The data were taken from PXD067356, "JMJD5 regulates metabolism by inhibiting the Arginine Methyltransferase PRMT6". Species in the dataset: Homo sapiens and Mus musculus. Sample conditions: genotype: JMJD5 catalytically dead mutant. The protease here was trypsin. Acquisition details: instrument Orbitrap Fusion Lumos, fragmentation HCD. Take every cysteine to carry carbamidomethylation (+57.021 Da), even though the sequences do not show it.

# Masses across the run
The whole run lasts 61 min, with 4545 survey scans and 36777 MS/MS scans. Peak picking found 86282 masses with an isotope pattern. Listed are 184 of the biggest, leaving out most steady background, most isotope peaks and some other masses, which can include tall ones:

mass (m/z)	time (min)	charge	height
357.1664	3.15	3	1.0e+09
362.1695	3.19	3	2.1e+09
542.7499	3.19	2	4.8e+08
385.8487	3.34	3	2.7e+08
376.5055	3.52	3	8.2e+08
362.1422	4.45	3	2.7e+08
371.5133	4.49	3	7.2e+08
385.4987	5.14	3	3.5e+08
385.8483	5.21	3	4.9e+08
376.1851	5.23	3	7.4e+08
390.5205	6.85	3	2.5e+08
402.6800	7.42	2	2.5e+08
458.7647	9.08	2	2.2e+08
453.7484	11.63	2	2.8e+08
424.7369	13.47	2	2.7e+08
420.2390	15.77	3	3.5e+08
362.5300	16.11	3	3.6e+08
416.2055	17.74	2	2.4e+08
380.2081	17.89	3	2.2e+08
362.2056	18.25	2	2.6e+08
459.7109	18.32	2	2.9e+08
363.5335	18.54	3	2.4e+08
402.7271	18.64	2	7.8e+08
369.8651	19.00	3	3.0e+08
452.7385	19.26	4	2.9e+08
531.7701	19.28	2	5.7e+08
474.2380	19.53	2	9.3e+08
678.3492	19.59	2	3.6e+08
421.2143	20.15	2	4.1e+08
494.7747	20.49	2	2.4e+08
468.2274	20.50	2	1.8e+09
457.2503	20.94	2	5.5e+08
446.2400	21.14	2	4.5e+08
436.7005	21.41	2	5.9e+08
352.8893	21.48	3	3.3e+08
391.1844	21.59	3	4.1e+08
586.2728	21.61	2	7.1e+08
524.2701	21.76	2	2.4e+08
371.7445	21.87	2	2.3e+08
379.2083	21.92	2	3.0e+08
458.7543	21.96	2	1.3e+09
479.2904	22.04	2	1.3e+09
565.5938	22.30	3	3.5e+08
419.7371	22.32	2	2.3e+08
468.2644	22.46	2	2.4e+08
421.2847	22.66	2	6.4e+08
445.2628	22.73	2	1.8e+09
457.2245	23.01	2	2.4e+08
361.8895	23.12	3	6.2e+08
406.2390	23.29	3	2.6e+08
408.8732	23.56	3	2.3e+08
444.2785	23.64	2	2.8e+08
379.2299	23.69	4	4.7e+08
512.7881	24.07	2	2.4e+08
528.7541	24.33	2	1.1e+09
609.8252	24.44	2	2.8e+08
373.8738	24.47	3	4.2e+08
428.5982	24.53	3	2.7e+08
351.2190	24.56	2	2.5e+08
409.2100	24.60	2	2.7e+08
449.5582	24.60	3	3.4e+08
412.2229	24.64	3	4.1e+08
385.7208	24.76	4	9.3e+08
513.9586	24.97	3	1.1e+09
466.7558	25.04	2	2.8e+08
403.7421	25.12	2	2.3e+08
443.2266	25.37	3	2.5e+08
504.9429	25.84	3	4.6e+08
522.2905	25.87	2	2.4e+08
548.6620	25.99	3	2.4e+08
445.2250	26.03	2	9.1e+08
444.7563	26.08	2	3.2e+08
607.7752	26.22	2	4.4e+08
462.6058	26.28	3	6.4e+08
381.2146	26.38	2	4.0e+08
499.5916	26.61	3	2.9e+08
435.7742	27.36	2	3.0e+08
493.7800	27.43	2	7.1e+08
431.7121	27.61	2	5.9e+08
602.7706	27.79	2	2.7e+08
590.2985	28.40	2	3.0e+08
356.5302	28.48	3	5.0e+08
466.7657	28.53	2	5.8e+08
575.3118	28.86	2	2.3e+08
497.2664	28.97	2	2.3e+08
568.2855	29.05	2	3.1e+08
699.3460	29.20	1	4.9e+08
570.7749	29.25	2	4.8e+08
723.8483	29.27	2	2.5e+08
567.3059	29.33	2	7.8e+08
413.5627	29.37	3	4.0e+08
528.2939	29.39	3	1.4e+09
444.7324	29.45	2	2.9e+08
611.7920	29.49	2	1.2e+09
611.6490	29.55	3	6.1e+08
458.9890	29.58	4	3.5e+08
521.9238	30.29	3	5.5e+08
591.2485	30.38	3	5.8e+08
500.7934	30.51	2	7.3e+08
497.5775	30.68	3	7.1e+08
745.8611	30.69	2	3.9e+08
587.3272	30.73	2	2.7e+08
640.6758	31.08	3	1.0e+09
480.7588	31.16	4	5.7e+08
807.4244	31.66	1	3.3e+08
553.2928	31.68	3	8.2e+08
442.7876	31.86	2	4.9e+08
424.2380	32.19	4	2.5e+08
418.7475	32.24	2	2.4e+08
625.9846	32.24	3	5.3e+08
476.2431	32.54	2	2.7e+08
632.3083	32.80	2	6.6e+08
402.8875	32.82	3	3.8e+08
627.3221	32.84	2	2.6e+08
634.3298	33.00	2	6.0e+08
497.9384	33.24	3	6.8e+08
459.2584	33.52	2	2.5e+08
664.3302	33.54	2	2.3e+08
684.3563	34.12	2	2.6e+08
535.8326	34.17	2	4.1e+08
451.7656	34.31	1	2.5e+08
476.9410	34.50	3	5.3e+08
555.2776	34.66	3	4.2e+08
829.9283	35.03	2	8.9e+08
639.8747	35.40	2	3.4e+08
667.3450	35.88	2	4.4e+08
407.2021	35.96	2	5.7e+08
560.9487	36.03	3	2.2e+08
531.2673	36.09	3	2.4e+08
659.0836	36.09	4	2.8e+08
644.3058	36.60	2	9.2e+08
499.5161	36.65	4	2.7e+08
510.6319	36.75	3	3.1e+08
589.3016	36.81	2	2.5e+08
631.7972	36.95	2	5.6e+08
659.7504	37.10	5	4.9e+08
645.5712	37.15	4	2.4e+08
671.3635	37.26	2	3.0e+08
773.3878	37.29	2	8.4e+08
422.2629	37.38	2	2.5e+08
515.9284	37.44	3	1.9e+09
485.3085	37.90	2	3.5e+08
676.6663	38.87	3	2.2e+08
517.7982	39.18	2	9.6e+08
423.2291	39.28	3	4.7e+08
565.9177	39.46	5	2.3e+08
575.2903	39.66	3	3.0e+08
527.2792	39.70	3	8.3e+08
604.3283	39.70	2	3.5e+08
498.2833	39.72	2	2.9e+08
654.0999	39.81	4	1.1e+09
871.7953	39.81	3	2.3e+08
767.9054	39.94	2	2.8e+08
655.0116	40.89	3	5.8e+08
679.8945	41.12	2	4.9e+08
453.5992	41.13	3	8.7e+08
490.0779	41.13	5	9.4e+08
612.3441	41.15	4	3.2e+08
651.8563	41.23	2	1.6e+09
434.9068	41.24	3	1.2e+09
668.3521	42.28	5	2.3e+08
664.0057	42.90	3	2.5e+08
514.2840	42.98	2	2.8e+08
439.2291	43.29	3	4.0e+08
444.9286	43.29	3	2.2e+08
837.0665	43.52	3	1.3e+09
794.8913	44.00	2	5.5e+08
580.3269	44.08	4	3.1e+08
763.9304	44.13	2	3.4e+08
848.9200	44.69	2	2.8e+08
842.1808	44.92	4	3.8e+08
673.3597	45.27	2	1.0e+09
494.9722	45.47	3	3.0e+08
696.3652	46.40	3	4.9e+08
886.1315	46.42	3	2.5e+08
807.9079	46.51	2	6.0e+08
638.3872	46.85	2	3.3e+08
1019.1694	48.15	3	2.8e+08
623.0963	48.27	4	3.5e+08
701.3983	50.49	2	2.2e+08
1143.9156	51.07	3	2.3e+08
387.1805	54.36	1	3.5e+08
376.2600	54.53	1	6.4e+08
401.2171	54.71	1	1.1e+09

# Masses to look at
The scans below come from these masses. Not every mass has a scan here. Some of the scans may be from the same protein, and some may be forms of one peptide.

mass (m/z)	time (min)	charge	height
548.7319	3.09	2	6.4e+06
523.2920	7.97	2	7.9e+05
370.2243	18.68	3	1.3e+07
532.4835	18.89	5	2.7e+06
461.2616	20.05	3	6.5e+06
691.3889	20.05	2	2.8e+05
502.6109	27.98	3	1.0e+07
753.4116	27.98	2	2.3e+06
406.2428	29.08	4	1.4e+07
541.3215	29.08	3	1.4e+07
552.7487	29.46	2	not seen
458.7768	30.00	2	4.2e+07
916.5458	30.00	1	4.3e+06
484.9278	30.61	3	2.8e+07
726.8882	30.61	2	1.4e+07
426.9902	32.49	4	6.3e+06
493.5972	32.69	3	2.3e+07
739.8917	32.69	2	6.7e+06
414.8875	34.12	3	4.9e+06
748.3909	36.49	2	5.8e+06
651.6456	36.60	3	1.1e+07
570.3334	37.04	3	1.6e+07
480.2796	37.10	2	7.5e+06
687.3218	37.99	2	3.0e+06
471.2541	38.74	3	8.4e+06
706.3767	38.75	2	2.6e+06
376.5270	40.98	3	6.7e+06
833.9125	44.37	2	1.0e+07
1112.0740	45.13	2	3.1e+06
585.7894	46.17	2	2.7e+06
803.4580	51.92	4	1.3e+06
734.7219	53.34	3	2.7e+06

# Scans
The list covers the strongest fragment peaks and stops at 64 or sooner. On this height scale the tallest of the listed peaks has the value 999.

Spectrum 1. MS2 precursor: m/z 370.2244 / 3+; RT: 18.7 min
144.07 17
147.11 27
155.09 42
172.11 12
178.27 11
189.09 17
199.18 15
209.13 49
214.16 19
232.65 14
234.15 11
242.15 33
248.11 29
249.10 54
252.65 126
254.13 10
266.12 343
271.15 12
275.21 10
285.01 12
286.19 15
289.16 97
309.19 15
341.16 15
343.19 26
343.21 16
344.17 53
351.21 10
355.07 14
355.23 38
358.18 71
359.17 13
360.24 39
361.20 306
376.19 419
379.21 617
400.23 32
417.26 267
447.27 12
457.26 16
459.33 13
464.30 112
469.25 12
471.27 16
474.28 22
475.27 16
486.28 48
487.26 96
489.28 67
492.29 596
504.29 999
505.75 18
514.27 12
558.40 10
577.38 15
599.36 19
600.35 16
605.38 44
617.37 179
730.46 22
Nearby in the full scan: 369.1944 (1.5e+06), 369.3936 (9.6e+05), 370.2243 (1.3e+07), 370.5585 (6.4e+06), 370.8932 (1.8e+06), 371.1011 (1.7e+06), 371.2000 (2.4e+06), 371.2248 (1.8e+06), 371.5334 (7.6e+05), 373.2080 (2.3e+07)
Assigned peaks: 147.11: y1 +K | 360.24: y3 +GR | 417.26: y4 +G | 209.13: y4^2 | 504.29: y5 +S | 252.65: y5^2 | 617.37: y6 +I | 309.19: y6^2 | 730.46: y7 +L | 266.12: b2 +HQ | 379.21: b3 +L | 492.29: b4 +L | 605.38: b5 +I | 286.19: y2-17 | 343.21: y3-17 | 172.11: y3-17^2 | 400.23: y4-17 | 486.28: y5-18 | 487.26: y5-17 | 599.36: y6-18 | 600.35: y6-17 | 248.11: b2-18 | 249.10: b2-17 | 361.20: b3-18 | 474.28: b4-18 | 475.27: b4-17 | 351.21: a3 | 464.30: a4 | 577.38: a5 | 214.16: internal QL-28 | 242.15: internal QL | 271.15: internal GGR | 355.23: internal QLL | 358.18: internal SGGR
Leading candidate: HQLLISGGRK (0.99)
Protein: DmX-like protein 1 (DMXL1, Q9Y485)

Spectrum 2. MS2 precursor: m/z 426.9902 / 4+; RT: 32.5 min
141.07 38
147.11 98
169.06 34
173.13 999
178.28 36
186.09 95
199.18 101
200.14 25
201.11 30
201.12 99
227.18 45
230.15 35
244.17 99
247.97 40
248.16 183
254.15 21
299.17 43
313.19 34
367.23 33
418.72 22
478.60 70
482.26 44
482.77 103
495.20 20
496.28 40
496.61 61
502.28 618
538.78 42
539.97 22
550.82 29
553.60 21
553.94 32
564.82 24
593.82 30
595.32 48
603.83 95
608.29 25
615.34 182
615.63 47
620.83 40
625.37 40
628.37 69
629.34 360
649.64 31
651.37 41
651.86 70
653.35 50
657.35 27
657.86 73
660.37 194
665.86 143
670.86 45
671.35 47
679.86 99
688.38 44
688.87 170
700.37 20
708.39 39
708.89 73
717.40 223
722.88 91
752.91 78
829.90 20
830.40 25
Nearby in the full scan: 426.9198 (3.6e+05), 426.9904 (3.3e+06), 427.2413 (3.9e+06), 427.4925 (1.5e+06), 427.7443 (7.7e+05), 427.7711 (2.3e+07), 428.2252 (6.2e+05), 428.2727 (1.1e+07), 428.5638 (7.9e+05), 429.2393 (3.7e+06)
Assigned peaks: 147.11: y1 +K | 248.16: y2 +T | 482.77: y7^2 | 603.83: y9^2 +IE | 660.37: y10^2 +L | 717.40: y11^2 +N | 478.60: y11^3 | 752.91: y12^2 +A | 502.28: y12^3 | 539.97: y13^3 +I | 201.12: b2 +SI | 230.15: y2-18 | 538.78: y8-17^2 | 595.32: y9-17^2 | 651.37: y10-18^2 | 651.86: y10-17^2 | 708.39: y11-18^2 | 708.89: y11-17^2 | 254.15: b3-18 | 482.26: b5-17 | 173.13: a2 | 244.17: a3 | 186.09: internal AN | 199.18: internal LI-28 | 227.18: internal LI | 299.17: internal IAN
Leading candidate: SIANLIERRQFETK (0.99)
Protein: DNA-directed RNA polymerase III subunit RPC3 (POLR3C, Q9BUI4)

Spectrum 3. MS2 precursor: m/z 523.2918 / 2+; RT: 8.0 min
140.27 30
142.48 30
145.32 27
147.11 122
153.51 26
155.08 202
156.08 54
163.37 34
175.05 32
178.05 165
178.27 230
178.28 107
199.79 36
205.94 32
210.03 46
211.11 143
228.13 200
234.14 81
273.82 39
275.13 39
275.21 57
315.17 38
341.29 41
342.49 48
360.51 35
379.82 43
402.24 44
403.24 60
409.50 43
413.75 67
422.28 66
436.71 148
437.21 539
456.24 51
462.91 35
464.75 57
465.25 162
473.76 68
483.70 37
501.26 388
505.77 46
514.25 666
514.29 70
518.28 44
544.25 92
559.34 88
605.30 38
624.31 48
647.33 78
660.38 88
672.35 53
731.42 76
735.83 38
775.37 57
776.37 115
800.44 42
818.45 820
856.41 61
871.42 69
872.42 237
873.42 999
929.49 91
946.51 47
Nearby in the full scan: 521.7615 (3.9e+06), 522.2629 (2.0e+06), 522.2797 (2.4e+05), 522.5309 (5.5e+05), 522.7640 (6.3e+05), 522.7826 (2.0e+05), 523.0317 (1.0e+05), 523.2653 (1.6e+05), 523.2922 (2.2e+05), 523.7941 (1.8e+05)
Assigned peaks: 147.11: y1 +K | 275.21: y2 +K | 422.28: y3 +F | 559.34: y4 +H | 660.38: y5 +T | 731.42: y6 +A | 818.45: y7 +S | 946.51: y8 +Q | 473.76: y8^2 | 228.13: b2 +VQ | 315.17: b3 +S | 624.31: b6 +ATH | 800.44: y7-18 | 929.49: y8-17 | 464.75: y8-18^2 | 465.25: y8-17^2 | 211.11: b2-17 | 514.29: precursor-18^2
Leading candidate: VQSATHFKK (0.99)
Protein: Vacuolar protein sorting-associated protein 4A (VPS4A, Q9UN37) (or a close relative)

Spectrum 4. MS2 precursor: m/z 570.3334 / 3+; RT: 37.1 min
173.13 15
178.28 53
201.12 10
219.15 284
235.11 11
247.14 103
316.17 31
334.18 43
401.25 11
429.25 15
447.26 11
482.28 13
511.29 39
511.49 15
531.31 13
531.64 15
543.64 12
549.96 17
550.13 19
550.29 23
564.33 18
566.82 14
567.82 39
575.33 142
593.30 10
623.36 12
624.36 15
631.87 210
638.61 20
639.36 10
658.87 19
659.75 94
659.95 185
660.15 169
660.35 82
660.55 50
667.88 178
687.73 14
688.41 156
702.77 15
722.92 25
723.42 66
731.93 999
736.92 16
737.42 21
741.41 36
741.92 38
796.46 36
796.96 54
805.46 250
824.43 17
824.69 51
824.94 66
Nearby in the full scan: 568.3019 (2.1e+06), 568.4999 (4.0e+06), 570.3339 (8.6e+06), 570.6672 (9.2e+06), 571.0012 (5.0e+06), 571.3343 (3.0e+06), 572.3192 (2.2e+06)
Assigned peaks: 575.33: y9^2 | 631.87: y10^2 +I | 731.93: y12^2 +SL | 805.46: y13^2 +F | 247.14: b2 +VF | 334.18: b3 +S | 447.26: b4 +L | 566.82: y9-17^2 | 623.36: y10-17^2 | 722.92: y12-18^2 | 796.46: y13-18^2 | 796.96: y13-17^2 | 316.17: b3-18 | 429.25: b4-18 | 219.15: a2 | 564.33: precursor-18^3 | 173.13: internal SL-28 | 201.12: internal SL | 235.11: internal FS
Leading candidate: VFSLIQQAVTRYRK (0.99)
Protein: Partitioning defective 3 homolog (PARD3, Q8TEW0)

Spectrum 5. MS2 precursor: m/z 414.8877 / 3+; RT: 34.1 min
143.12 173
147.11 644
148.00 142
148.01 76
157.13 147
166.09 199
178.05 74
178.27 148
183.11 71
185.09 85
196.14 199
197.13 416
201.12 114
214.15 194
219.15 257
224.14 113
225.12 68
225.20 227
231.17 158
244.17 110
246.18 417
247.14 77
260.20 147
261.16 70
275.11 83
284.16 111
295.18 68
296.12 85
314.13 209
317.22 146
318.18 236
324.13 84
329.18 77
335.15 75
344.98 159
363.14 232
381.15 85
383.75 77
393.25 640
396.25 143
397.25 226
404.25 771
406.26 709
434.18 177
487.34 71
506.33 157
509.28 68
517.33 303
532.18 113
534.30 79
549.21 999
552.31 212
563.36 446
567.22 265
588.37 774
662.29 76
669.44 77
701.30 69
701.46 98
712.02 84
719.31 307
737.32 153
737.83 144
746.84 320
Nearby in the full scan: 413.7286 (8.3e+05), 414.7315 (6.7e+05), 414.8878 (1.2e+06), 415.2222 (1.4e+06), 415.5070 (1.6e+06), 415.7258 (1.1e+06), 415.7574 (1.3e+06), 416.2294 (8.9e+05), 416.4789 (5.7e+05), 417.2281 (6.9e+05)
Assigned peaks: 147.11: y1 +K | 246.18: y2 +V | 393.25: y3 +F | 197.13: y3^2 | 506.33: y4 +I | 563.36: y5 +G | 381.15: b3 +ENH | 567.22: b5 +AD | 737.32: b7 +LG | 363.14: b3-18 | 434.18: b4-18 | 549.21: b5-18 | 275.11: b5-18^2 | 662.29: b6-18 | 719.31: b7-18 | 318.18: internal GIF | 324.13: internal HAD
Leading candidate: ENHADLGIFVK (0.99)
Protein: Partitioning defective 3 homolog (PARD3, Q8TEW0)

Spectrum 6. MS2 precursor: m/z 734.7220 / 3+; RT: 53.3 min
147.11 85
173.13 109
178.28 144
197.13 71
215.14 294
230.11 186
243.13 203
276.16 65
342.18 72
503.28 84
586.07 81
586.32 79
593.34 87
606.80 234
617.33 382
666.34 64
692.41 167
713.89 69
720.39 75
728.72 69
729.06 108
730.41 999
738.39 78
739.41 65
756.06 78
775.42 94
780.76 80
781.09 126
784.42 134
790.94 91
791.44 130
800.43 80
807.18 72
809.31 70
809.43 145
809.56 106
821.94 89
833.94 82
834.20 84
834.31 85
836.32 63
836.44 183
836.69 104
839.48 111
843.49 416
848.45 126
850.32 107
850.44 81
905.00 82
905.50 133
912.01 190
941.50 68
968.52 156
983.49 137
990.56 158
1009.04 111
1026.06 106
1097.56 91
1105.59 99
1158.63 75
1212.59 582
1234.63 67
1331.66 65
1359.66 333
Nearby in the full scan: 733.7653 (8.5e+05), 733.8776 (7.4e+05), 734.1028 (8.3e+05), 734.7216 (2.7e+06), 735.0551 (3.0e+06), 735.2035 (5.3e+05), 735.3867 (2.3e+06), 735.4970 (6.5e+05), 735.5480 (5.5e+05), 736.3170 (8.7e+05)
Assigned peaks: 147.11: y1 +K | 276.16: y2 +E | 503.28: y4 +NL | 617.33: y5 +N | 730.41: y6 +L | 843.49: y7 +I | 990.56: y8 +F | 1105.59: y9 +D | 1234.63: y10 +E | 230.11: b2 +TQ | 593.34: b5 +LLH | 692.41: b6 +V | 839.48: b7 +F | 968.52: b8 +E | 1097.56: b9 +E | 1212.59: b10 +D | 606.80: b10^2 | 1359.66: b11 +F | 850.44: b14^2 +ILN | 1331.66: a11 | 728.72: precursor-18^3 | 215.14: internal LE-28 | 243.13: internal LE | 342.18: internal LNN | 729.06: precursor-18^3 13C
Leading candidate: TQLLHVFEEDFILNNLEK (0.99)
Protein: DmX-like protein 1 (DMXL1, Q9Y485)

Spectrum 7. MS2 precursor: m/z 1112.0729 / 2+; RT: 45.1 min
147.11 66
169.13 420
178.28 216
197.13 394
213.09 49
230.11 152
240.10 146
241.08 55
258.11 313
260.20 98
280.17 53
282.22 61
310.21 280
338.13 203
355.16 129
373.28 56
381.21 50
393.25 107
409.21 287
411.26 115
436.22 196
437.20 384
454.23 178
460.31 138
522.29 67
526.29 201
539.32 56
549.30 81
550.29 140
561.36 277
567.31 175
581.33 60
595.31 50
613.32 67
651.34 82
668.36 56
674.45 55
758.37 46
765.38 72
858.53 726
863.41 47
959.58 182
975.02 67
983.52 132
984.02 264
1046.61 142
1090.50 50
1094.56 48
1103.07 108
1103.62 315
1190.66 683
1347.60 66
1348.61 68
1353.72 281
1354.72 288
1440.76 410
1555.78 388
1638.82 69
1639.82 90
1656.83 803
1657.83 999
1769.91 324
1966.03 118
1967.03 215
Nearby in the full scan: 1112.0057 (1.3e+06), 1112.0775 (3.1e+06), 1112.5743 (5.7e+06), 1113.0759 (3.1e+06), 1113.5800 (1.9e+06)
Assigned peaks: 147.11: y1 +K | 260.20: y2 +I | 373.28: y3 +L | 460.31: y4 +S | 561.36: y5 +T | 674.45: y6 +I | 858.53: y8 +PS | 959.58: y9 +T | 1046.61: y10 +S | 1103.62: y11 +G | 1190.66: y12 +S | 1353.72: y13 +Y | 1440.76: y14 +S | 1555.78: y15 +D | 1656.83: y16 +T | 1769.91: y17 +I | 1966.03: y19 +PV | 983.52: y19^2 | 258.11: b2 +QE | 355.16: b3 +P | 454.23: b4 +V | 567.31: b5 +I | 668.36: b6 +T | 1638.82: y16-18 | 975.02: y19-17^2 | 240.10: b2-18 | 241.08: b2-17 | 338.13: b3-17 | 436.22: b4-18 | 437.20: b4-17 | 549.30: b5-18 | 550.29: b5-17 | 651.34: b6-17 | 765.38: b7-18 | 1347.60: b13-18 | 230.11: a2 | 539.32: a5 | 1103.07: precursor-18^2 | 169.13: internal PV-28 | 197.13: internal PV | 310.21: internal PVI | 411.26: internal PVIT | 526.29: internal PVITD | 613.32: internal PVITDS | 984.02: y19^2 13C | 1348.61: b13-18 13C | 1354.72: y13 13C | 1639.82: y16-18 13C | 1657.83: y16 13C | 1967.03: y19 13C
Leading candidate: QEPVITDSYSGSTPSITSLIK (0.99)
Protein: DmX-like protein 1 (DMXL1, Q9Y485)

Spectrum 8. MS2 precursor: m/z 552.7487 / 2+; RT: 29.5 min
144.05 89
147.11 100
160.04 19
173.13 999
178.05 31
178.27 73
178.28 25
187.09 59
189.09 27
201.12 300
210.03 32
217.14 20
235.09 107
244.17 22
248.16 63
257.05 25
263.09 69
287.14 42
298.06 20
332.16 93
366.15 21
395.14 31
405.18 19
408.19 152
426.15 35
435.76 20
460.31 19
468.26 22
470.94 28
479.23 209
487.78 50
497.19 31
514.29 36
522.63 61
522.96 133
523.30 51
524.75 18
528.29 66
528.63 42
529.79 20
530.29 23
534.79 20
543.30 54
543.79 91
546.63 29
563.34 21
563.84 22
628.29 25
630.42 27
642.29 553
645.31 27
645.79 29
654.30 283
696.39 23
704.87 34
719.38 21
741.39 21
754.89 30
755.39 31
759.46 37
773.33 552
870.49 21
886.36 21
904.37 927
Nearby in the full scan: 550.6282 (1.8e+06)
Assigned peaks: 147.11: y1 +K | 248.16: y2 +T | 408.19: y3 +C | 479.23: y4 +A | 642.29: y5 +Y | 773.33: y6 +M | 904.37: y7 +M | 201.12: b2 +SI | 332.16: b3 +M | 886.36: y7-18 | 173.13: a2 | 235.09: internal MM-28 | 263.09: internal MM | 366.15: internal MYA | 395.14: internal YAC | 426.15: internal MMY | 497.19: internal MMYA
Leading candidate: SIMMYACTK (0.99)
Protein: DmX-like protein 1 (DMXL1, Q9Y485)

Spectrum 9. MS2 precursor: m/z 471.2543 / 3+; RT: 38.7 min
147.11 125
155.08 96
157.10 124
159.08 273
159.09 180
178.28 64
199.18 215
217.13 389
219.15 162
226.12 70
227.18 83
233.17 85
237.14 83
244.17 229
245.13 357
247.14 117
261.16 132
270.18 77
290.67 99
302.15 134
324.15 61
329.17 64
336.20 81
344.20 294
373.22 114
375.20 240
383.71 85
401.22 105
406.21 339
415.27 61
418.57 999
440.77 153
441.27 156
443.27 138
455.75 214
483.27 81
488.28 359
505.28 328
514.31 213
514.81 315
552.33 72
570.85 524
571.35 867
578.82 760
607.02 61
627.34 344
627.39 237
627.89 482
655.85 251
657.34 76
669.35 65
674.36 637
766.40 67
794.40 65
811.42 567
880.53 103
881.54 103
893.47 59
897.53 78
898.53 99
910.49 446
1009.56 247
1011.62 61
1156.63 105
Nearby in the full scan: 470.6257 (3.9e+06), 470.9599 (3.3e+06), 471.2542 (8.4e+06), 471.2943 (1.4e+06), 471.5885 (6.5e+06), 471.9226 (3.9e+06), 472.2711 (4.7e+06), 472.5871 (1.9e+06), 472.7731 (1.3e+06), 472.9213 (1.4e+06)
Assigned peaks: 147.11: y1 +K | 261.16: y2 +N | 375.20: y3 +N | 488.28: y4 +L | 674.36: y5 +W | 811.42: y6 +H | 406.21: y6^2 | 910.49: y7 +V | 455.75: y7^2 | 1009.56: y8 +V | 505.28: y8^2 | 1156.63: y9 +F | 578.82: y9^2 | 627.34: y10^2 +P | 418.57: y10^3 | 655.85: y11^2 +G | 159.08: b2 +TG | 657.34: y5-17 | 329.17: y5-17^2 | 794.40: y6-17 | 893.47: y7-17 | 155.08: internal GP | 217.13: internal PF-28 | 219.15: internal FV-28 | 237.14: internal VH | 245.13: internal PF | 247.14: internal FV | 302.15: internal GPF | 324.15: internal HW | 336.20: internal VVH | 344.20: internal PFV | 401.22: internal GPFV | 443.27: internal PFVV | 483.27: internal FVVH | 766.40: internal PFVVHW | 159.09: immonium W
Leading candidate: TGPFVVHWLNNK (0.99)
Protein: DmX-like protein 1 (DMXL1, Q9Y485)

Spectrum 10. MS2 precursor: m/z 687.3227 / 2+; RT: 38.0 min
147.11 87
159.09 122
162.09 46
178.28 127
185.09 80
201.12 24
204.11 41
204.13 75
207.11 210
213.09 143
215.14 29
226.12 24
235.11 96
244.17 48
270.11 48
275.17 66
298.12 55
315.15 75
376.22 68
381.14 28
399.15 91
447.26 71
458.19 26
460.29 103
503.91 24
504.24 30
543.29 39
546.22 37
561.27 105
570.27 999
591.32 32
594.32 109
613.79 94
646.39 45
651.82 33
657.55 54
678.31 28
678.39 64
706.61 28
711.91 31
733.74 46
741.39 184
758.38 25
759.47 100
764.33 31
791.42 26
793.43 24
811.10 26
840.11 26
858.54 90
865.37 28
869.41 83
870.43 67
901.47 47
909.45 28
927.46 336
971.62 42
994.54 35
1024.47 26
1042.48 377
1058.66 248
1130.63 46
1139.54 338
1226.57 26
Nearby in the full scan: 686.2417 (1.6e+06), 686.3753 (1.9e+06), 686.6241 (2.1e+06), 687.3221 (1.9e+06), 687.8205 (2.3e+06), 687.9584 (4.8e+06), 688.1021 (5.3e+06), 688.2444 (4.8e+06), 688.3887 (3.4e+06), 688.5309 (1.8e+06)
Assigned peaks: 147.11: y1 +K | 204.13: y2 +G | 275.17: y3 +A | 376.22: y4 +T | 447.26: y5 +A | 594.32: y6 +F | 741.39: y7 +F | 870.43: y8 +E | 927.46: y9 +G | 1042.48: y10 +D | 1139.54: y11 +P | 570.27: y11^2 | 1226.57: y12 +S | 613.79: y12^2 | 235.11: b2 +FS | 909.45: y9-18 | 1024.47: y10-18 | 561.27: y11-18^2 | 207.11: a2 | 678.31: precursor-18^2 | 185.09: internal SP | 213.09: internal PD | 270.11: internal PDG | 399.15: internal PDGE | 546.22: internal PDGEF
Leading candidate: FSPDGEFFATAGK (0.99)
Protein: DmX-like protein 1 (DMXL1, Q9Y485)

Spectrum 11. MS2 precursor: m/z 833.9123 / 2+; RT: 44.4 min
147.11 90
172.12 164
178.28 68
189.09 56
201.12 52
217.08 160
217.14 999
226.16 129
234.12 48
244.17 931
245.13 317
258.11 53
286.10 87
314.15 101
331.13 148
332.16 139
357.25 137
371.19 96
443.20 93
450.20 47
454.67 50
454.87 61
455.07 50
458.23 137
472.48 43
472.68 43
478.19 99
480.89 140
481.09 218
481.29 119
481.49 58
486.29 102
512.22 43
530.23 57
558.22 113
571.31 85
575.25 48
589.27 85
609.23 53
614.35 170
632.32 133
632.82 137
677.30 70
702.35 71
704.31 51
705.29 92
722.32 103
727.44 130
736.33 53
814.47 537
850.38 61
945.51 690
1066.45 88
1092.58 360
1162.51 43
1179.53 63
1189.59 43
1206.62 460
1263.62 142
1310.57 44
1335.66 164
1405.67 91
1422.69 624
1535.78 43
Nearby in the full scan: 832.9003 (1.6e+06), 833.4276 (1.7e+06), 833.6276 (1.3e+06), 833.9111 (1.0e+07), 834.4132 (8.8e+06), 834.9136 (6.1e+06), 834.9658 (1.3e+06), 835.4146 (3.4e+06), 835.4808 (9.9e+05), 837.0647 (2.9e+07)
Assigned peaks: 147.11: y1 +K | 244.17: y2 +P | 357.25: y3 +I | 486.29: y4 +E | 614.35: y5 +Q | 727.44: y6 +L | 814.47: y7 +S | 945.51: y8 +M | 1092.58: y9 +F | 1206.62: y10 +N | 1335.66: y11 +E | 1422.69: y12 +S | 1535.78: y13 +L | 245.13: b2 +ML | 332.16: b3 +S | 575.25: b5 +EN | 722.32: b6 +F | 1310.57: b11 | 226.16: y2-18 | 1189.59: y10-17 | 314.15: b3-18 | 443.20: b4-18 | 558.22: b5-17 | 704.31: b6-18 | 705.29: b6-17 | 217.14: a2 | 189.09: internal SE-28 | 201.12: internal LS | 217.08: internal SE | 258.11: internal QE | 331.13: internal SEN | 371.19: internal LQE | 458.23: internal SLQE | 478.19: internal SENF
Leading candidate: MLSENFMSLQEIPK (0.99)
Protein: DNA-directed RNA polymerase III subunit RPC3 (POLR3C, Q9BUI4)

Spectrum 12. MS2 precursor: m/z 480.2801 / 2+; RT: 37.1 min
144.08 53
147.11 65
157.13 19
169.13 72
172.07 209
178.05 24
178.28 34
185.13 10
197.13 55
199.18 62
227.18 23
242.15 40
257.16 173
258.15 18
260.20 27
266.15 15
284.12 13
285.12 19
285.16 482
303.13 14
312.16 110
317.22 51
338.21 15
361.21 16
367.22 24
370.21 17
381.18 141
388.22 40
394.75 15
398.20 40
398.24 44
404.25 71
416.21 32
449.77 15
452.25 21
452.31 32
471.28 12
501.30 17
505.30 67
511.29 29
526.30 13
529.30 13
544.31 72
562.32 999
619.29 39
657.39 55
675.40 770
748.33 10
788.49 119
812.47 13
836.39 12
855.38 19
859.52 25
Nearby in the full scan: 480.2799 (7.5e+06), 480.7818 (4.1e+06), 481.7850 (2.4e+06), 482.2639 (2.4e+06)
Assigned peaks: 147.11: y1 +K | 260.20: y2 +L | 317.22: y3 +G | 404.25: y4 +S | 505.30: y5 +T | 562.32: y6 +G | 675.40: y7 +L | 338.21: y7^2 | 788.49: y8 +L | 394.75: y8^2 | 859.52: y9 +A | 172.07: b2 +[Carbamyl]-GA | 285.16: b3 +L | 398.24: b4 +L | 544.31: y6-18 | 657.39: y7-18 | 144.08: a2 | 257.16: a3 | 471.28: precursor-18^2 | 157.13: internal AL-28 | 185.13: internal AL | 199.18: internal LL-28 | 227.18: internal LL | 258.15: internal SGL | 303.13: internal GTSG
Leading candidate: [Carbamyl]-GALLGTSGLK (0.90)
Protein: Death-associated protein kinase 3 (DAPK3, O43293)

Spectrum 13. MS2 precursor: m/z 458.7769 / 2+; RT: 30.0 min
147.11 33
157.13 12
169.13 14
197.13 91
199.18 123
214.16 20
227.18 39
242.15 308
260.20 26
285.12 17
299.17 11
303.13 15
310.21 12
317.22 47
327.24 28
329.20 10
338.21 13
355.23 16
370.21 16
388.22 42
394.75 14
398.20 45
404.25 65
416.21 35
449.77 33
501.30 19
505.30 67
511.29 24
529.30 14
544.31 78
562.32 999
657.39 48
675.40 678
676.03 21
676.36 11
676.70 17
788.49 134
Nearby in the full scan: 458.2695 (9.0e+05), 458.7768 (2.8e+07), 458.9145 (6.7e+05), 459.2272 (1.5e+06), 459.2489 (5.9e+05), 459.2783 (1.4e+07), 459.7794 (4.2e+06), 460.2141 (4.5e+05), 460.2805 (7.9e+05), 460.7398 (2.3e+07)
Compared with scan 12, the neutral mass is about 43.01 Da lighter. Shared peaks include scan 12's y3, y4, y5, y6, y7, y7^2, y8 and y8^2. Shifted by that mass: that scan's b3 to 242.15, b4 to 355.23.
Assigned peaks: 147.11: y1 +K | 260.20: y2 +L | 317.22: y3 +G | 404.25: y4 +S | 505.30: y5 +T | 562.32: y6 +G | 675.40: y7 +L | 338.21: y7^2 | 788.49: y8 +L | 394.75: y8^2 | 242.15: b3 +GAL | 355.23: b4 +L | 544.31: y6-18 | 657.39: y7-18 | 329.20: y7-18^2 | 214.16: a3 | 327.24: a4 | 449.77: precursor-18^2 | 199.18: internal LL-28 | 227.18: internal LL | 303.13: internal GTSG
Leading candidate: GALLGTSGLK (0.99)
Protein: Death-associated protein kinase 3 (DAPK3, O43293)

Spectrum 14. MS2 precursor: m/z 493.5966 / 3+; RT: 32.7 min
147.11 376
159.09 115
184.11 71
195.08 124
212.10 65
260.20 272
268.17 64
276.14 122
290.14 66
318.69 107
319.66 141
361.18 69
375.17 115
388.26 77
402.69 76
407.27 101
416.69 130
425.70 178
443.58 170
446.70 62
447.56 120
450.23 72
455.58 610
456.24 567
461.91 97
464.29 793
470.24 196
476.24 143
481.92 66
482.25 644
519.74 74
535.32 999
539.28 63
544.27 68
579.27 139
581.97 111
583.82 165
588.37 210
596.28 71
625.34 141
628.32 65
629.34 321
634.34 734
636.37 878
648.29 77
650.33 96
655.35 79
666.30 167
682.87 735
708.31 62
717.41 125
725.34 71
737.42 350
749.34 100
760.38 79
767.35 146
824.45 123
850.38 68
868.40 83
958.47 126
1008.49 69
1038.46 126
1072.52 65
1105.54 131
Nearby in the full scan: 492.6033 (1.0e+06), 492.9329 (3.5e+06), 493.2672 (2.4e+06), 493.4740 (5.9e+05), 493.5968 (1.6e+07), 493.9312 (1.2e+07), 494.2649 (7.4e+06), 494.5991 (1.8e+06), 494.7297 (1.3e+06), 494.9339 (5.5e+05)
Assigned peaks: 147.11: y1 +K | 260.20: y2 +L | 407.27: y3 +F | 464.29: y4 +G | 535.32: y5 +A | 268.17: y5^2 | 636.37: y6 +T | 318.69: y6^2 | 737.42: y7 +T | 824.45: y8 +S | 583.82: y10^2 +RW | 634.34: y11^2 +T | 682.87: y12^2 +P | 455.58: y12^3 | 212.10: b2 +NP | 1072.52: b10 | 625.34: y11-18^2 | 195.08: b2-17 | 319.66: b5-17^2 | 725.34: b6-17 | 184.11: a2 | 276.14: internal AGF | 361.18: internal STTA | 628.32: internal PTRWS | 159.09: immonium W
Leading candidate: NPTRWSTTAGFLK (0.99)
Protein: Partitioning defective 3 homolog (PARD3, Q8TEW0)

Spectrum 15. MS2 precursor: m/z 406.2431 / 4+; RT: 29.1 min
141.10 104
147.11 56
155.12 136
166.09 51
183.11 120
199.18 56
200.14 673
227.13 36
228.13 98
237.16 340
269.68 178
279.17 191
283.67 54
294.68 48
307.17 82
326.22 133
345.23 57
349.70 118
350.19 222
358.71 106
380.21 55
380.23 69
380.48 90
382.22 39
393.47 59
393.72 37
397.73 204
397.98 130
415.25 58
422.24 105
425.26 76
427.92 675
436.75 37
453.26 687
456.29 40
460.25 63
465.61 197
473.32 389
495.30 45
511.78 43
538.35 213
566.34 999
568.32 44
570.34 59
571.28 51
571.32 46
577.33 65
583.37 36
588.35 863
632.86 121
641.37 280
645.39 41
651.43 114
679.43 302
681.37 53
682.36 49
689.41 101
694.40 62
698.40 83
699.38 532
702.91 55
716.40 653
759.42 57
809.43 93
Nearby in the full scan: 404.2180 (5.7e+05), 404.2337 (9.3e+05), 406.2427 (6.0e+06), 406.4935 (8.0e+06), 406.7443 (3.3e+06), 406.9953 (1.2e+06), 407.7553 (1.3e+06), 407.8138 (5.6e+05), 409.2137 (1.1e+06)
Assigned peaks: 147.11: y1 +K | 473.32: y4 +GRL | 237.16: y4^2 | 588.35: y5 +D | 294.68: y5^2 | 716.40: y6 +Q | 358.71: y6^2 | 415.25: y7^2 +I | 641.37: y12^2 | 427.92: y12^3 | 465.61: y13^3 +L | 228.13: b2 +NI | 456.29: y4-17 | 570.34: y5-18 | 571.32: y5-17 | 698.40: y6-18 | 699.38: y6-17 | 349.70: y6-18^2 | 350.19: y6-17^2 | 632.86: y12-17^2 | 689.41: y13-17^2 | 200.14: a2 | 382.22: internal PRGA | 453.26: internal PRGAA | 566.34: internal PRGAAI
Leading candidate: NILPRGAAIQDGRLK (0.99)
Protein: Partitioning defective 3 homolog (PARD3, Q8TEW0)

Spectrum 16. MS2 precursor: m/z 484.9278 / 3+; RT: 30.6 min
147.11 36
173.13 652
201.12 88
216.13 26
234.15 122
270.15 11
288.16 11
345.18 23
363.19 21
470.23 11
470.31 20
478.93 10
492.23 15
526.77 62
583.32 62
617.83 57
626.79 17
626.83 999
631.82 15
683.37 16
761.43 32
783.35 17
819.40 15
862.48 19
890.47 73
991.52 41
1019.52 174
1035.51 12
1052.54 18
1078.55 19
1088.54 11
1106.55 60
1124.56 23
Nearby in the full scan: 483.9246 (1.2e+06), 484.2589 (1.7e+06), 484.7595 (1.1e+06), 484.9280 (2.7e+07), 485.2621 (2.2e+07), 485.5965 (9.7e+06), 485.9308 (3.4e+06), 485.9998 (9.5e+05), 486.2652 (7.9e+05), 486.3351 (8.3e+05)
Assigned peaks: 147.11: y1 +K | 234.15: y2 +S | 363.19: y3 +E | 492.23: y4 +E | 783.35: y6 +YQ | 470.23: y7^2 +R | 1052.54: y8 +L | 526.77: y8^2 | 583.32: y9^2 +L | 626.83: y10^2 +S | 683.37: y11^2 +I | 201.12: b2 +SI | 288.16: b3 +S | 216.13: y2-18 | 345.18: y3-18 | 1035.51: y8-17 | 617.83: y10-18^2 | 270.15: b3-18 | 173.13: a2 | 478.93: precursor-18^3 | 470.31: internal SLLR
Leading candidate: SISLLRYQEESK (0.99)
Protein: Cleavage and polyadenylation specificity factor subunit 1 (CPSF1, Q10570)

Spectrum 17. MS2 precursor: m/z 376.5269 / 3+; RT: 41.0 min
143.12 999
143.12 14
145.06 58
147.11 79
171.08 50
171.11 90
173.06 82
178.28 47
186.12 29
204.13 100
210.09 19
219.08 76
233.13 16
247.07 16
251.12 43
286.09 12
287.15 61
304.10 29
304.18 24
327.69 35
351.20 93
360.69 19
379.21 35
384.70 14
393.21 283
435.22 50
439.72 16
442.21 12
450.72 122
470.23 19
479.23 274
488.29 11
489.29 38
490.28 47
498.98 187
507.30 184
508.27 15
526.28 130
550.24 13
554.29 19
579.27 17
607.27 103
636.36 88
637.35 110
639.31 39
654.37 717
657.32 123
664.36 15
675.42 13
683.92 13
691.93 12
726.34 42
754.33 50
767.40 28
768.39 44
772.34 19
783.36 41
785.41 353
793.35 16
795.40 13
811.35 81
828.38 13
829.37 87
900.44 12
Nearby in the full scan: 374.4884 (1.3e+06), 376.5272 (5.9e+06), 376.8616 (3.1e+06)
Assigned peaks: 147.11: y1 +K | 204.13: y2 +G | 351.20: y3 +F | 507.30: y4 +R | 654.37: y5 +F | 327.69: y5^2 | 785.41: y6 +M | 393.21: y6^2 | 900.44: y7 +D | 450.72: y7^2 | 479.23: y8^2 +G | 171.11: b2 +GL | 186.12: y2-18 | 489.29: y4-18 | 490.28: y4-17 | 637.35: y5-17 | 768.39: y6-17 | 384.70: y6-17^2 | 442.21: y7-17^2 | 470.23: y8-18^2 | 143.12: a2 | 145.06: internal GD-28 | 173.06: internal GD | 219.08: internal DM-28 | 247.07: internal DM | 304.10: internal GDM | 304.18: internal FR | 435.22: internal MFR | 508.27: internal FRFG | 550.24: internal DMFR
Leading candidate: GLGDMFRFGK (0.99)
Protein: Partitioning defective 3 homolog (PARD3, Q8TEW0)

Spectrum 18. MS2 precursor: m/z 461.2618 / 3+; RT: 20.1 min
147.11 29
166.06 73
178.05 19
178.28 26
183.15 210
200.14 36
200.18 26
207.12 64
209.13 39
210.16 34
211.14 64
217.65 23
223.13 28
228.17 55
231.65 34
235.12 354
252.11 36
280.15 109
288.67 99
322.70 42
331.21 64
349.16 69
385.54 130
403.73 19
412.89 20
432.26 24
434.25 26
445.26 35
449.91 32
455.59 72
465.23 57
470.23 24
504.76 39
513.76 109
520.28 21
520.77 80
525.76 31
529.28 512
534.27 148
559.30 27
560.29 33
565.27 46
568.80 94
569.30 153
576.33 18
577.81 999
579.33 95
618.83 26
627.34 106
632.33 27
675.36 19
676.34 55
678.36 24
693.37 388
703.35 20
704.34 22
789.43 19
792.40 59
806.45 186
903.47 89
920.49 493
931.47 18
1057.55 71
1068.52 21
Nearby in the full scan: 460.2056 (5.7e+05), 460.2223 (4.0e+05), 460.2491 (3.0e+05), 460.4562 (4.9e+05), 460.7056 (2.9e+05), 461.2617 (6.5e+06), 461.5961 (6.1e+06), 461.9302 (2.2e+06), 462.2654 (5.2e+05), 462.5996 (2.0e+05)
Assigned peaks: 147.11: y1 +K | 432.26: y3 +RE | 579.33: y4 +F | 693.37: y5 +N | 806.45: y6 +I | 403.73: y6^2 | 920.49: y7 +N | 1057.55: y8 +H | 529.28: y8^2 | 577.81: y9^2 +P | 385.54: y9^3 | 627.34: y10^2 +V | 228.17: b2 +KV | 231.65: b4^2 +PH | 576.33: b5 +N | 288.67: b5^2 | 675.36: y5-18 | 676.34: y5-17 | 789.43: y6-17 | 903.47: y7-17 | 520.28: y8-18^2 | 520.77: y8-17^2 | 568.80: y9-18^2 | 569.30: y9-17^2 | 618.83: y10-17^2 | 210.16: b2-18 | 211.14: b2-17 | 445.26: b4-17 | 223.13: b4-17^2 | 559.30: b5-17 | 280.15: b5-17^2 | 200.18: a2 | 455.59: precursor-17^3 | 207.12: internal PH-28 | 235.12: internal PH | 252.11: internal HN | 349.16: internal PHN
Leading candidate: KVPHNINFREK (0.99)
Protein: Cleavage and polyadenylation specificity factor subunit 1 (CPSF1, Q10570)

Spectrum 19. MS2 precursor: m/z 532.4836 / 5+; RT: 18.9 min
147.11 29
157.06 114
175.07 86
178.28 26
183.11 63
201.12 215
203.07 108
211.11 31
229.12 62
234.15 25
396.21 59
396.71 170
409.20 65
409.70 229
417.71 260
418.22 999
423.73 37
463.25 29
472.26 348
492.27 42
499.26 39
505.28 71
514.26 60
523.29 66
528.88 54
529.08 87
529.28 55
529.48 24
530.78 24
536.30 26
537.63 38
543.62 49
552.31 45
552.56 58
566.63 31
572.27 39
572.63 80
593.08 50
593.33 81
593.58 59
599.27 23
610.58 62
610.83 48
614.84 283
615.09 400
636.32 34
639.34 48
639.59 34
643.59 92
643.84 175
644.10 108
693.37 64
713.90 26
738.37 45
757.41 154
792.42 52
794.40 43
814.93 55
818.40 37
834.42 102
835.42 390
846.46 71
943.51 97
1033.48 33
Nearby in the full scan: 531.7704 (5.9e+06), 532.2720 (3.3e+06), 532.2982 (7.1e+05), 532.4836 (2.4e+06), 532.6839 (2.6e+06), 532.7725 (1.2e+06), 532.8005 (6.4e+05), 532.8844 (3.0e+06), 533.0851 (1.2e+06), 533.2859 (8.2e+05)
Assigned peaks: 147.11: y1 +K | 234.15: y2 +S | 499.26: y4 +HQ | 636.32: y5 +H | 846.46: y7 +PL | 423.73: y7^2 | 943.51: y8 +P | 472.26: y8^2 | 536.30: y9^2 +K | 203.07: b2 +SD | 794.40: b14^2 | 572.63: b15^3 +K | 463.25: y8-18^2 | 175.07: a2 | 528.88: precursor-18^5 | 529.08: precursor-17^5 | 529.28: precursor-17^5 13C | 529.48: precursor-17^5 13C2
Leading candidate: SDSYGGRHHRLALHKPPLHHQSK (0.90)
Protein: Cleavage and polyadenylation specificity factor subunit 1 (CPSF1, Q10570)

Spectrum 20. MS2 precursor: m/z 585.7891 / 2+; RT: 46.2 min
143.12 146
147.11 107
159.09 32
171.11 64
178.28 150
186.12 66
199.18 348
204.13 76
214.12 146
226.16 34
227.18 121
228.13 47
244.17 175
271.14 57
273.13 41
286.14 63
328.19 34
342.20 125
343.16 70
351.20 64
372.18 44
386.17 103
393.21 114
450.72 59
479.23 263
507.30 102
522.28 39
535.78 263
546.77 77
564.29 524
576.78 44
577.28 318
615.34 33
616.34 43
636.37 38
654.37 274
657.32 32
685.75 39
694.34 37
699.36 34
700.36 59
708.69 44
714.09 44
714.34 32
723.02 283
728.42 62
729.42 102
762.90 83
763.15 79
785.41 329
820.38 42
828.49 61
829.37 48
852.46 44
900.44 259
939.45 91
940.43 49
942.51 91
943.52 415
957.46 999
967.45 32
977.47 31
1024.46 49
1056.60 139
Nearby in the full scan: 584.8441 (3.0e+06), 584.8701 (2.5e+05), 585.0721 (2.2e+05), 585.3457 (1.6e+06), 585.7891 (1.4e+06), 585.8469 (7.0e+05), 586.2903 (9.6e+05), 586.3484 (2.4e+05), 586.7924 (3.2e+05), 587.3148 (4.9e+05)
Relative to scan 17, this peptide measures about 43.00 Da heavier. The peaks in common include that scan's y3, y4, y5, y6, y6^2, y7, y7^2 and y8^2. Moved by the same mass: that scan's b2 to 214.12.
Assigned peaks: 147.11: y1 +K | 204.13: y2 +G | 351.20: y3 +F | 507.30: y4 +R | 654.37: y5 +F | 785.41: y6 +M | 393.21: y6^2 | 900.44: y7 +D | 450.72: y7^2 | 957.46: y8 +G | 479.23: y8^2 | 535.78: y9^2 +L | 214.12: b2 +[Carbamyl]-GL | 271.14: b3 +G | 386.17: b4 +D | 820.38: b7 +MFR | 967.45: b8 +F | 1024.46: b9 +G | 939.45: y8-18 | 940.43: y8-17 | 186.12: a2 | 576.78: precursor-18^2 | 577.28: precursor-17^2 | 143.12: internal LG-28 | 171.11: internal LG | 286.14: internal LGD
Leading candidate: [Carbamyl]-GLGDMFRFGK (0.75)
Protein: Partitioning defective 3 homolog (PARD3, Q8TEW0), if the peptide is right

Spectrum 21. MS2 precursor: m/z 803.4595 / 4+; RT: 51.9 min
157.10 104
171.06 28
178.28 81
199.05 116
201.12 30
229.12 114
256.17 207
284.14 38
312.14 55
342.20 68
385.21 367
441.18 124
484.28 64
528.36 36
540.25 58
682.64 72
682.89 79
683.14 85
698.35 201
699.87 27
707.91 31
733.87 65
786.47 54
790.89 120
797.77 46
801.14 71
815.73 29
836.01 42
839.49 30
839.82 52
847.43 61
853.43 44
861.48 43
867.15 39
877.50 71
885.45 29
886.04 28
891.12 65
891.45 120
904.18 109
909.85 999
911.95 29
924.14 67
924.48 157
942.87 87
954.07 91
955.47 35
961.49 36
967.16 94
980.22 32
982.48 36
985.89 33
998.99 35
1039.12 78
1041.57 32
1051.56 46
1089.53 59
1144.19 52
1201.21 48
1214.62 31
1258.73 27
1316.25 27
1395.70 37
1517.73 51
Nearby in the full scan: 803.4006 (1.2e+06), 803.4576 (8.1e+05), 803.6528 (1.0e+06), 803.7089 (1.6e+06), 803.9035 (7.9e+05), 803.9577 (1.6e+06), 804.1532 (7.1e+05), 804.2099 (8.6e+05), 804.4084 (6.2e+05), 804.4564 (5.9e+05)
Assigned peaks: 786.47: y15^2 | 836.01: y16^2 +V | 954.07: y18^2 +HV | 1039.12: y20^2 +GI | 1144.19: y22^2 +PL | 1201.21: y24^2 +GG | 801.14: y24^3 | 1258.73: y25^2 +D | 839.49: y25^3 | 877.50: y26^3 +N | 909.85: y27^3 +P | 942.87: y28^3 +V | 985.89: y29^3 +E | 157.10: b1 +[Carbamyl]-L | 256.17: b2 +V | 385.21: b3 +E | 484.28: b4 +V | 201.12: internal VE-28 | 229.12: internal VE | 839.82: y25^3 13C
Leading candidate: [Carbamyl]-LVEVPNDGGPLGIHVVPFSARGGRTLGLLVK (0.40)
Protein: Partitioning defective 3 homolog (PARD3, Q8TEW0), if the peptide is right

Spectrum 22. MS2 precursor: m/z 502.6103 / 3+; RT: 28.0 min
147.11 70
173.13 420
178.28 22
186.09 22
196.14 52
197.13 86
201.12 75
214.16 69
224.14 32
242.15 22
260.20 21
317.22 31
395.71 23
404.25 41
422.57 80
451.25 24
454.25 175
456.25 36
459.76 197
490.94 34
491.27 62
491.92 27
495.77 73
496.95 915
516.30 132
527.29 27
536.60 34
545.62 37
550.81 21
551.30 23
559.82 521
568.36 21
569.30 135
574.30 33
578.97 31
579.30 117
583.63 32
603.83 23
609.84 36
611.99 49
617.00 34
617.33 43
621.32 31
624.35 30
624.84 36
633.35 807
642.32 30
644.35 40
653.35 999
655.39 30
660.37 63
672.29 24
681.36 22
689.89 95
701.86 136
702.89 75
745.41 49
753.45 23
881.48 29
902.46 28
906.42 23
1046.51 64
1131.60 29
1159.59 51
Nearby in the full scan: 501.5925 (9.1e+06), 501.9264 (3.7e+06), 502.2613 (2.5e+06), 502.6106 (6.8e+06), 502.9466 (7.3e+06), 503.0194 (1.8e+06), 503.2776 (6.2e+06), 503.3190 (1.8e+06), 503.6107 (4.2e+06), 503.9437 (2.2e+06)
Assigned peaks: 147.11: y1 +K | 260.20: y2 +L | 317.22: y3 +G | 404.25: y4 +S | 609.84: y11^2 | 653.35: y12^2 +S | 702.89: y13^2 +V | 201.12: b2 +TV | 902.46: b8 | 644.35: y12-18^2 | 173.13: a2
Leading candidate: TVSLRSEETVSGLK (0.99)
Protein: Cleavage and polyadenylation specificity factor subunit 1 (CPSF1, Q10570)
Likely also present: AGLRVSAPEVSVGHK, 3+, precursor 502.95. Ions: 242.15: b3 | 527.29: y5 | 655.39: b7 | 881.48: b9

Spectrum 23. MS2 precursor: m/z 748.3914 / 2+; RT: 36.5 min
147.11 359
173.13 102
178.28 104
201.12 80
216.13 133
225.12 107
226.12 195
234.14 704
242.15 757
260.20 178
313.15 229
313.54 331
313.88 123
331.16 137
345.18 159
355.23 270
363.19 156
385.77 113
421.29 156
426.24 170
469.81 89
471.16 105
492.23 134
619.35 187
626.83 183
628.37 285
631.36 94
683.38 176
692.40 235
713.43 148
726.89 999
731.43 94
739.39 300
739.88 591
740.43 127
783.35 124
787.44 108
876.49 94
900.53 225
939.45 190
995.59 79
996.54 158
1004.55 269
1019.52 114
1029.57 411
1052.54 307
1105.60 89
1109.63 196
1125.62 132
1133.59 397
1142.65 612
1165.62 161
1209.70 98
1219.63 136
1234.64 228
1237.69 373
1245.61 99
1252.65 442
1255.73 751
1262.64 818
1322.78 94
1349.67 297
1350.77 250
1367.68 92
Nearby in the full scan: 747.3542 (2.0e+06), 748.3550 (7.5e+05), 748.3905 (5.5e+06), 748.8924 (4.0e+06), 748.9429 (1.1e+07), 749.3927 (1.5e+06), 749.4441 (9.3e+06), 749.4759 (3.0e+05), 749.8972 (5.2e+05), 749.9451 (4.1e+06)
Against scan 16, the neutral mass is about 43.01 Da heavier. Shared peaks include scan 16's y1, y2, y3, y4, y6, y8, y10^2 and y11^2. Shifted by that mass: scan 16's b3 to 331.16.
Assigned peaks: 147.11: y1 +K | 234.14: y2 +S | 363.19: y3 +E | 492.23: y4 +E | 783.35: y6 +YQ | 939.45: y7 +R | 1052.54: y8 +L | 1165.62: y9 +L | 1252.65: y10 +S | 626.83: y10^2 | 683.38: y11^2 +I | 331.16: b3 +[Carbamyl]-SIS | 713.43: b6 +LLR | 876.49: b7 +Y | 1004.55: b8 +Q | 1133.59: b9 +E | 1262.64: b10 +E | 1349.67: b11 +S | 345.18: y3-18 | 1234.64: y10-18 | 226.12: b2-18 | 313.15: b3-18 | 426.24: b4-18 | 1245.61: b10-17 | 216.13: a2 | 1105.60: a9 | 739.39: precursor-18^2 | 739.88: precursor-17^2 | 173.13: internal IS-28 | 201.12: internal IS
Leading candidate: [Carbamyl]-SISLLRYQEESK (0.90)
Protein: Cleavage and polyadenylation specificity factor subunit 1 (CPSF1, Q10570)

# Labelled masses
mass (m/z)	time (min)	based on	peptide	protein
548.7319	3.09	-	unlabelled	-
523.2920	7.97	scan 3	VQSATHFKK	VPS4A (or a close relative)
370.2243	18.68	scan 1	HQLLISGGRK	DMXL1
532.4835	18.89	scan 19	SDSYGGRHHRLALHKPPLHHQSK	CPSF1
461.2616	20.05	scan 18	KVPHNINFREK	CPSF1
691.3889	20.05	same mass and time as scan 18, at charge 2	KVPHNINFREK	CPSF1
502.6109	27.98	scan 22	TVSLRSEETVSGLK	CPSF1
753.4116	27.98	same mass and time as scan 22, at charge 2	TVSLRSEETVSGLK	CPSF1
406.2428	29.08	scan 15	NILPRGAAIQDGRLK	PARD3
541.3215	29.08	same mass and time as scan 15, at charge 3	NILPRGAAIQDGRLK	PARD3
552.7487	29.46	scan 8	SIMMYACTK	DMXL1
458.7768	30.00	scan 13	GALLGTSGLK	DAPK3
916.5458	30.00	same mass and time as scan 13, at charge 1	GALLGTSGLK	DAPK3
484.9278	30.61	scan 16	SISLLRYQEESK	CPSF1
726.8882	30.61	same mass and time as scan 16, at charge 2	SISLLRYQEESK	CPSF1
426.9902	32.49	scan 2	SIANLIERRQFETK	POLR3C
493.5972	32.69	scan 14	NPTRWSTTAGFLK	PARD3
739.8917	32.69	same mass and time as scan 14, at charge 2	NPTRWSTTAGFLK	PARD3
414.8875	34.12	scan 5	ENHADLGIFVK	PARD3
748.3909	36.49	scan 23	[Carbamyl]-SISLLRYQEESK	CPSF1
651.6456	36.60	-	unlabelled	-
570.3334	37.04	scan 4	VFSLIQQAVTRYRK	PARD3
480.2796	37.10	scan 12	[Carbamyl]-GALLGTSGLK	DAPK3
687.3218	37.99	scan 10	FSPDGEFFATAGK	DMXL1
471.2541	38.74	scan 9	TGPFVVHWLNNK	DMXL1
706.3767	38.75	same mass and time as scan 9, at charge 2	TGPFVVHWLNNK	DMXL1
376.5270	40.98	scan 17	GLGDMFRFGK	PARD3
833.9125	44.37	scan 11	MLSENFMSLQEIPK	POLR3C
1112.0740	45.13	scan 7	QEPVITDSYSGSTPSITSLIK	DMXL1
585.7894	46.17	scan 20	[Carbamyl]-GLGDMFRFGK (uncertain)	PARD3, if the peptide is right
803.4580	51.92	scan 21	[Carbamyl]-LVEVPNDGGPLGIHVVPFSARGGRTLGLLVK (only a guess)	PARD3, if the peptide is right
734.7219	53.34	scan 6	TQLLHVFEEDFILNNLEK	DMXL1

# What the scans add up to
- Scans 1, 6, 7, 8, 9 and 10: 6 peptides of DmX-like protein 1 (DMXL1, Q9Y485). These scans cover residues 176-188, 387-398, 545-553, 827-844, 1247-1267 and 2898-2907 of its 3027 residues.
- Scans 2 and 11: 2 peptides of DNA-directed RNA polymerase III subunit RPC3 (POLR3C, Q9BUI4). These scans cover residues 398-411 and 442-455 of its 534 residues.
- Scans 4, 5, 14, 15 and 17: 5 peptides of Partitioning defective 3 homolog (PARD3, Q8TEW0). These scans cover residues 23-36, 169-181, 492-506, 612-622 and 1019-1028 of its 1356 residues. Scans 20 and 21 may belong here too.
- Scans 16, 18, 19, 22 and 23: 4 peptides of Cleavage and polyadenylation specificity factor subunit 1 (CPSF1, Q10570). These scans cover residues 672-694, 894-904, 1105-1118 and 1230-1241 of its 1443 residues.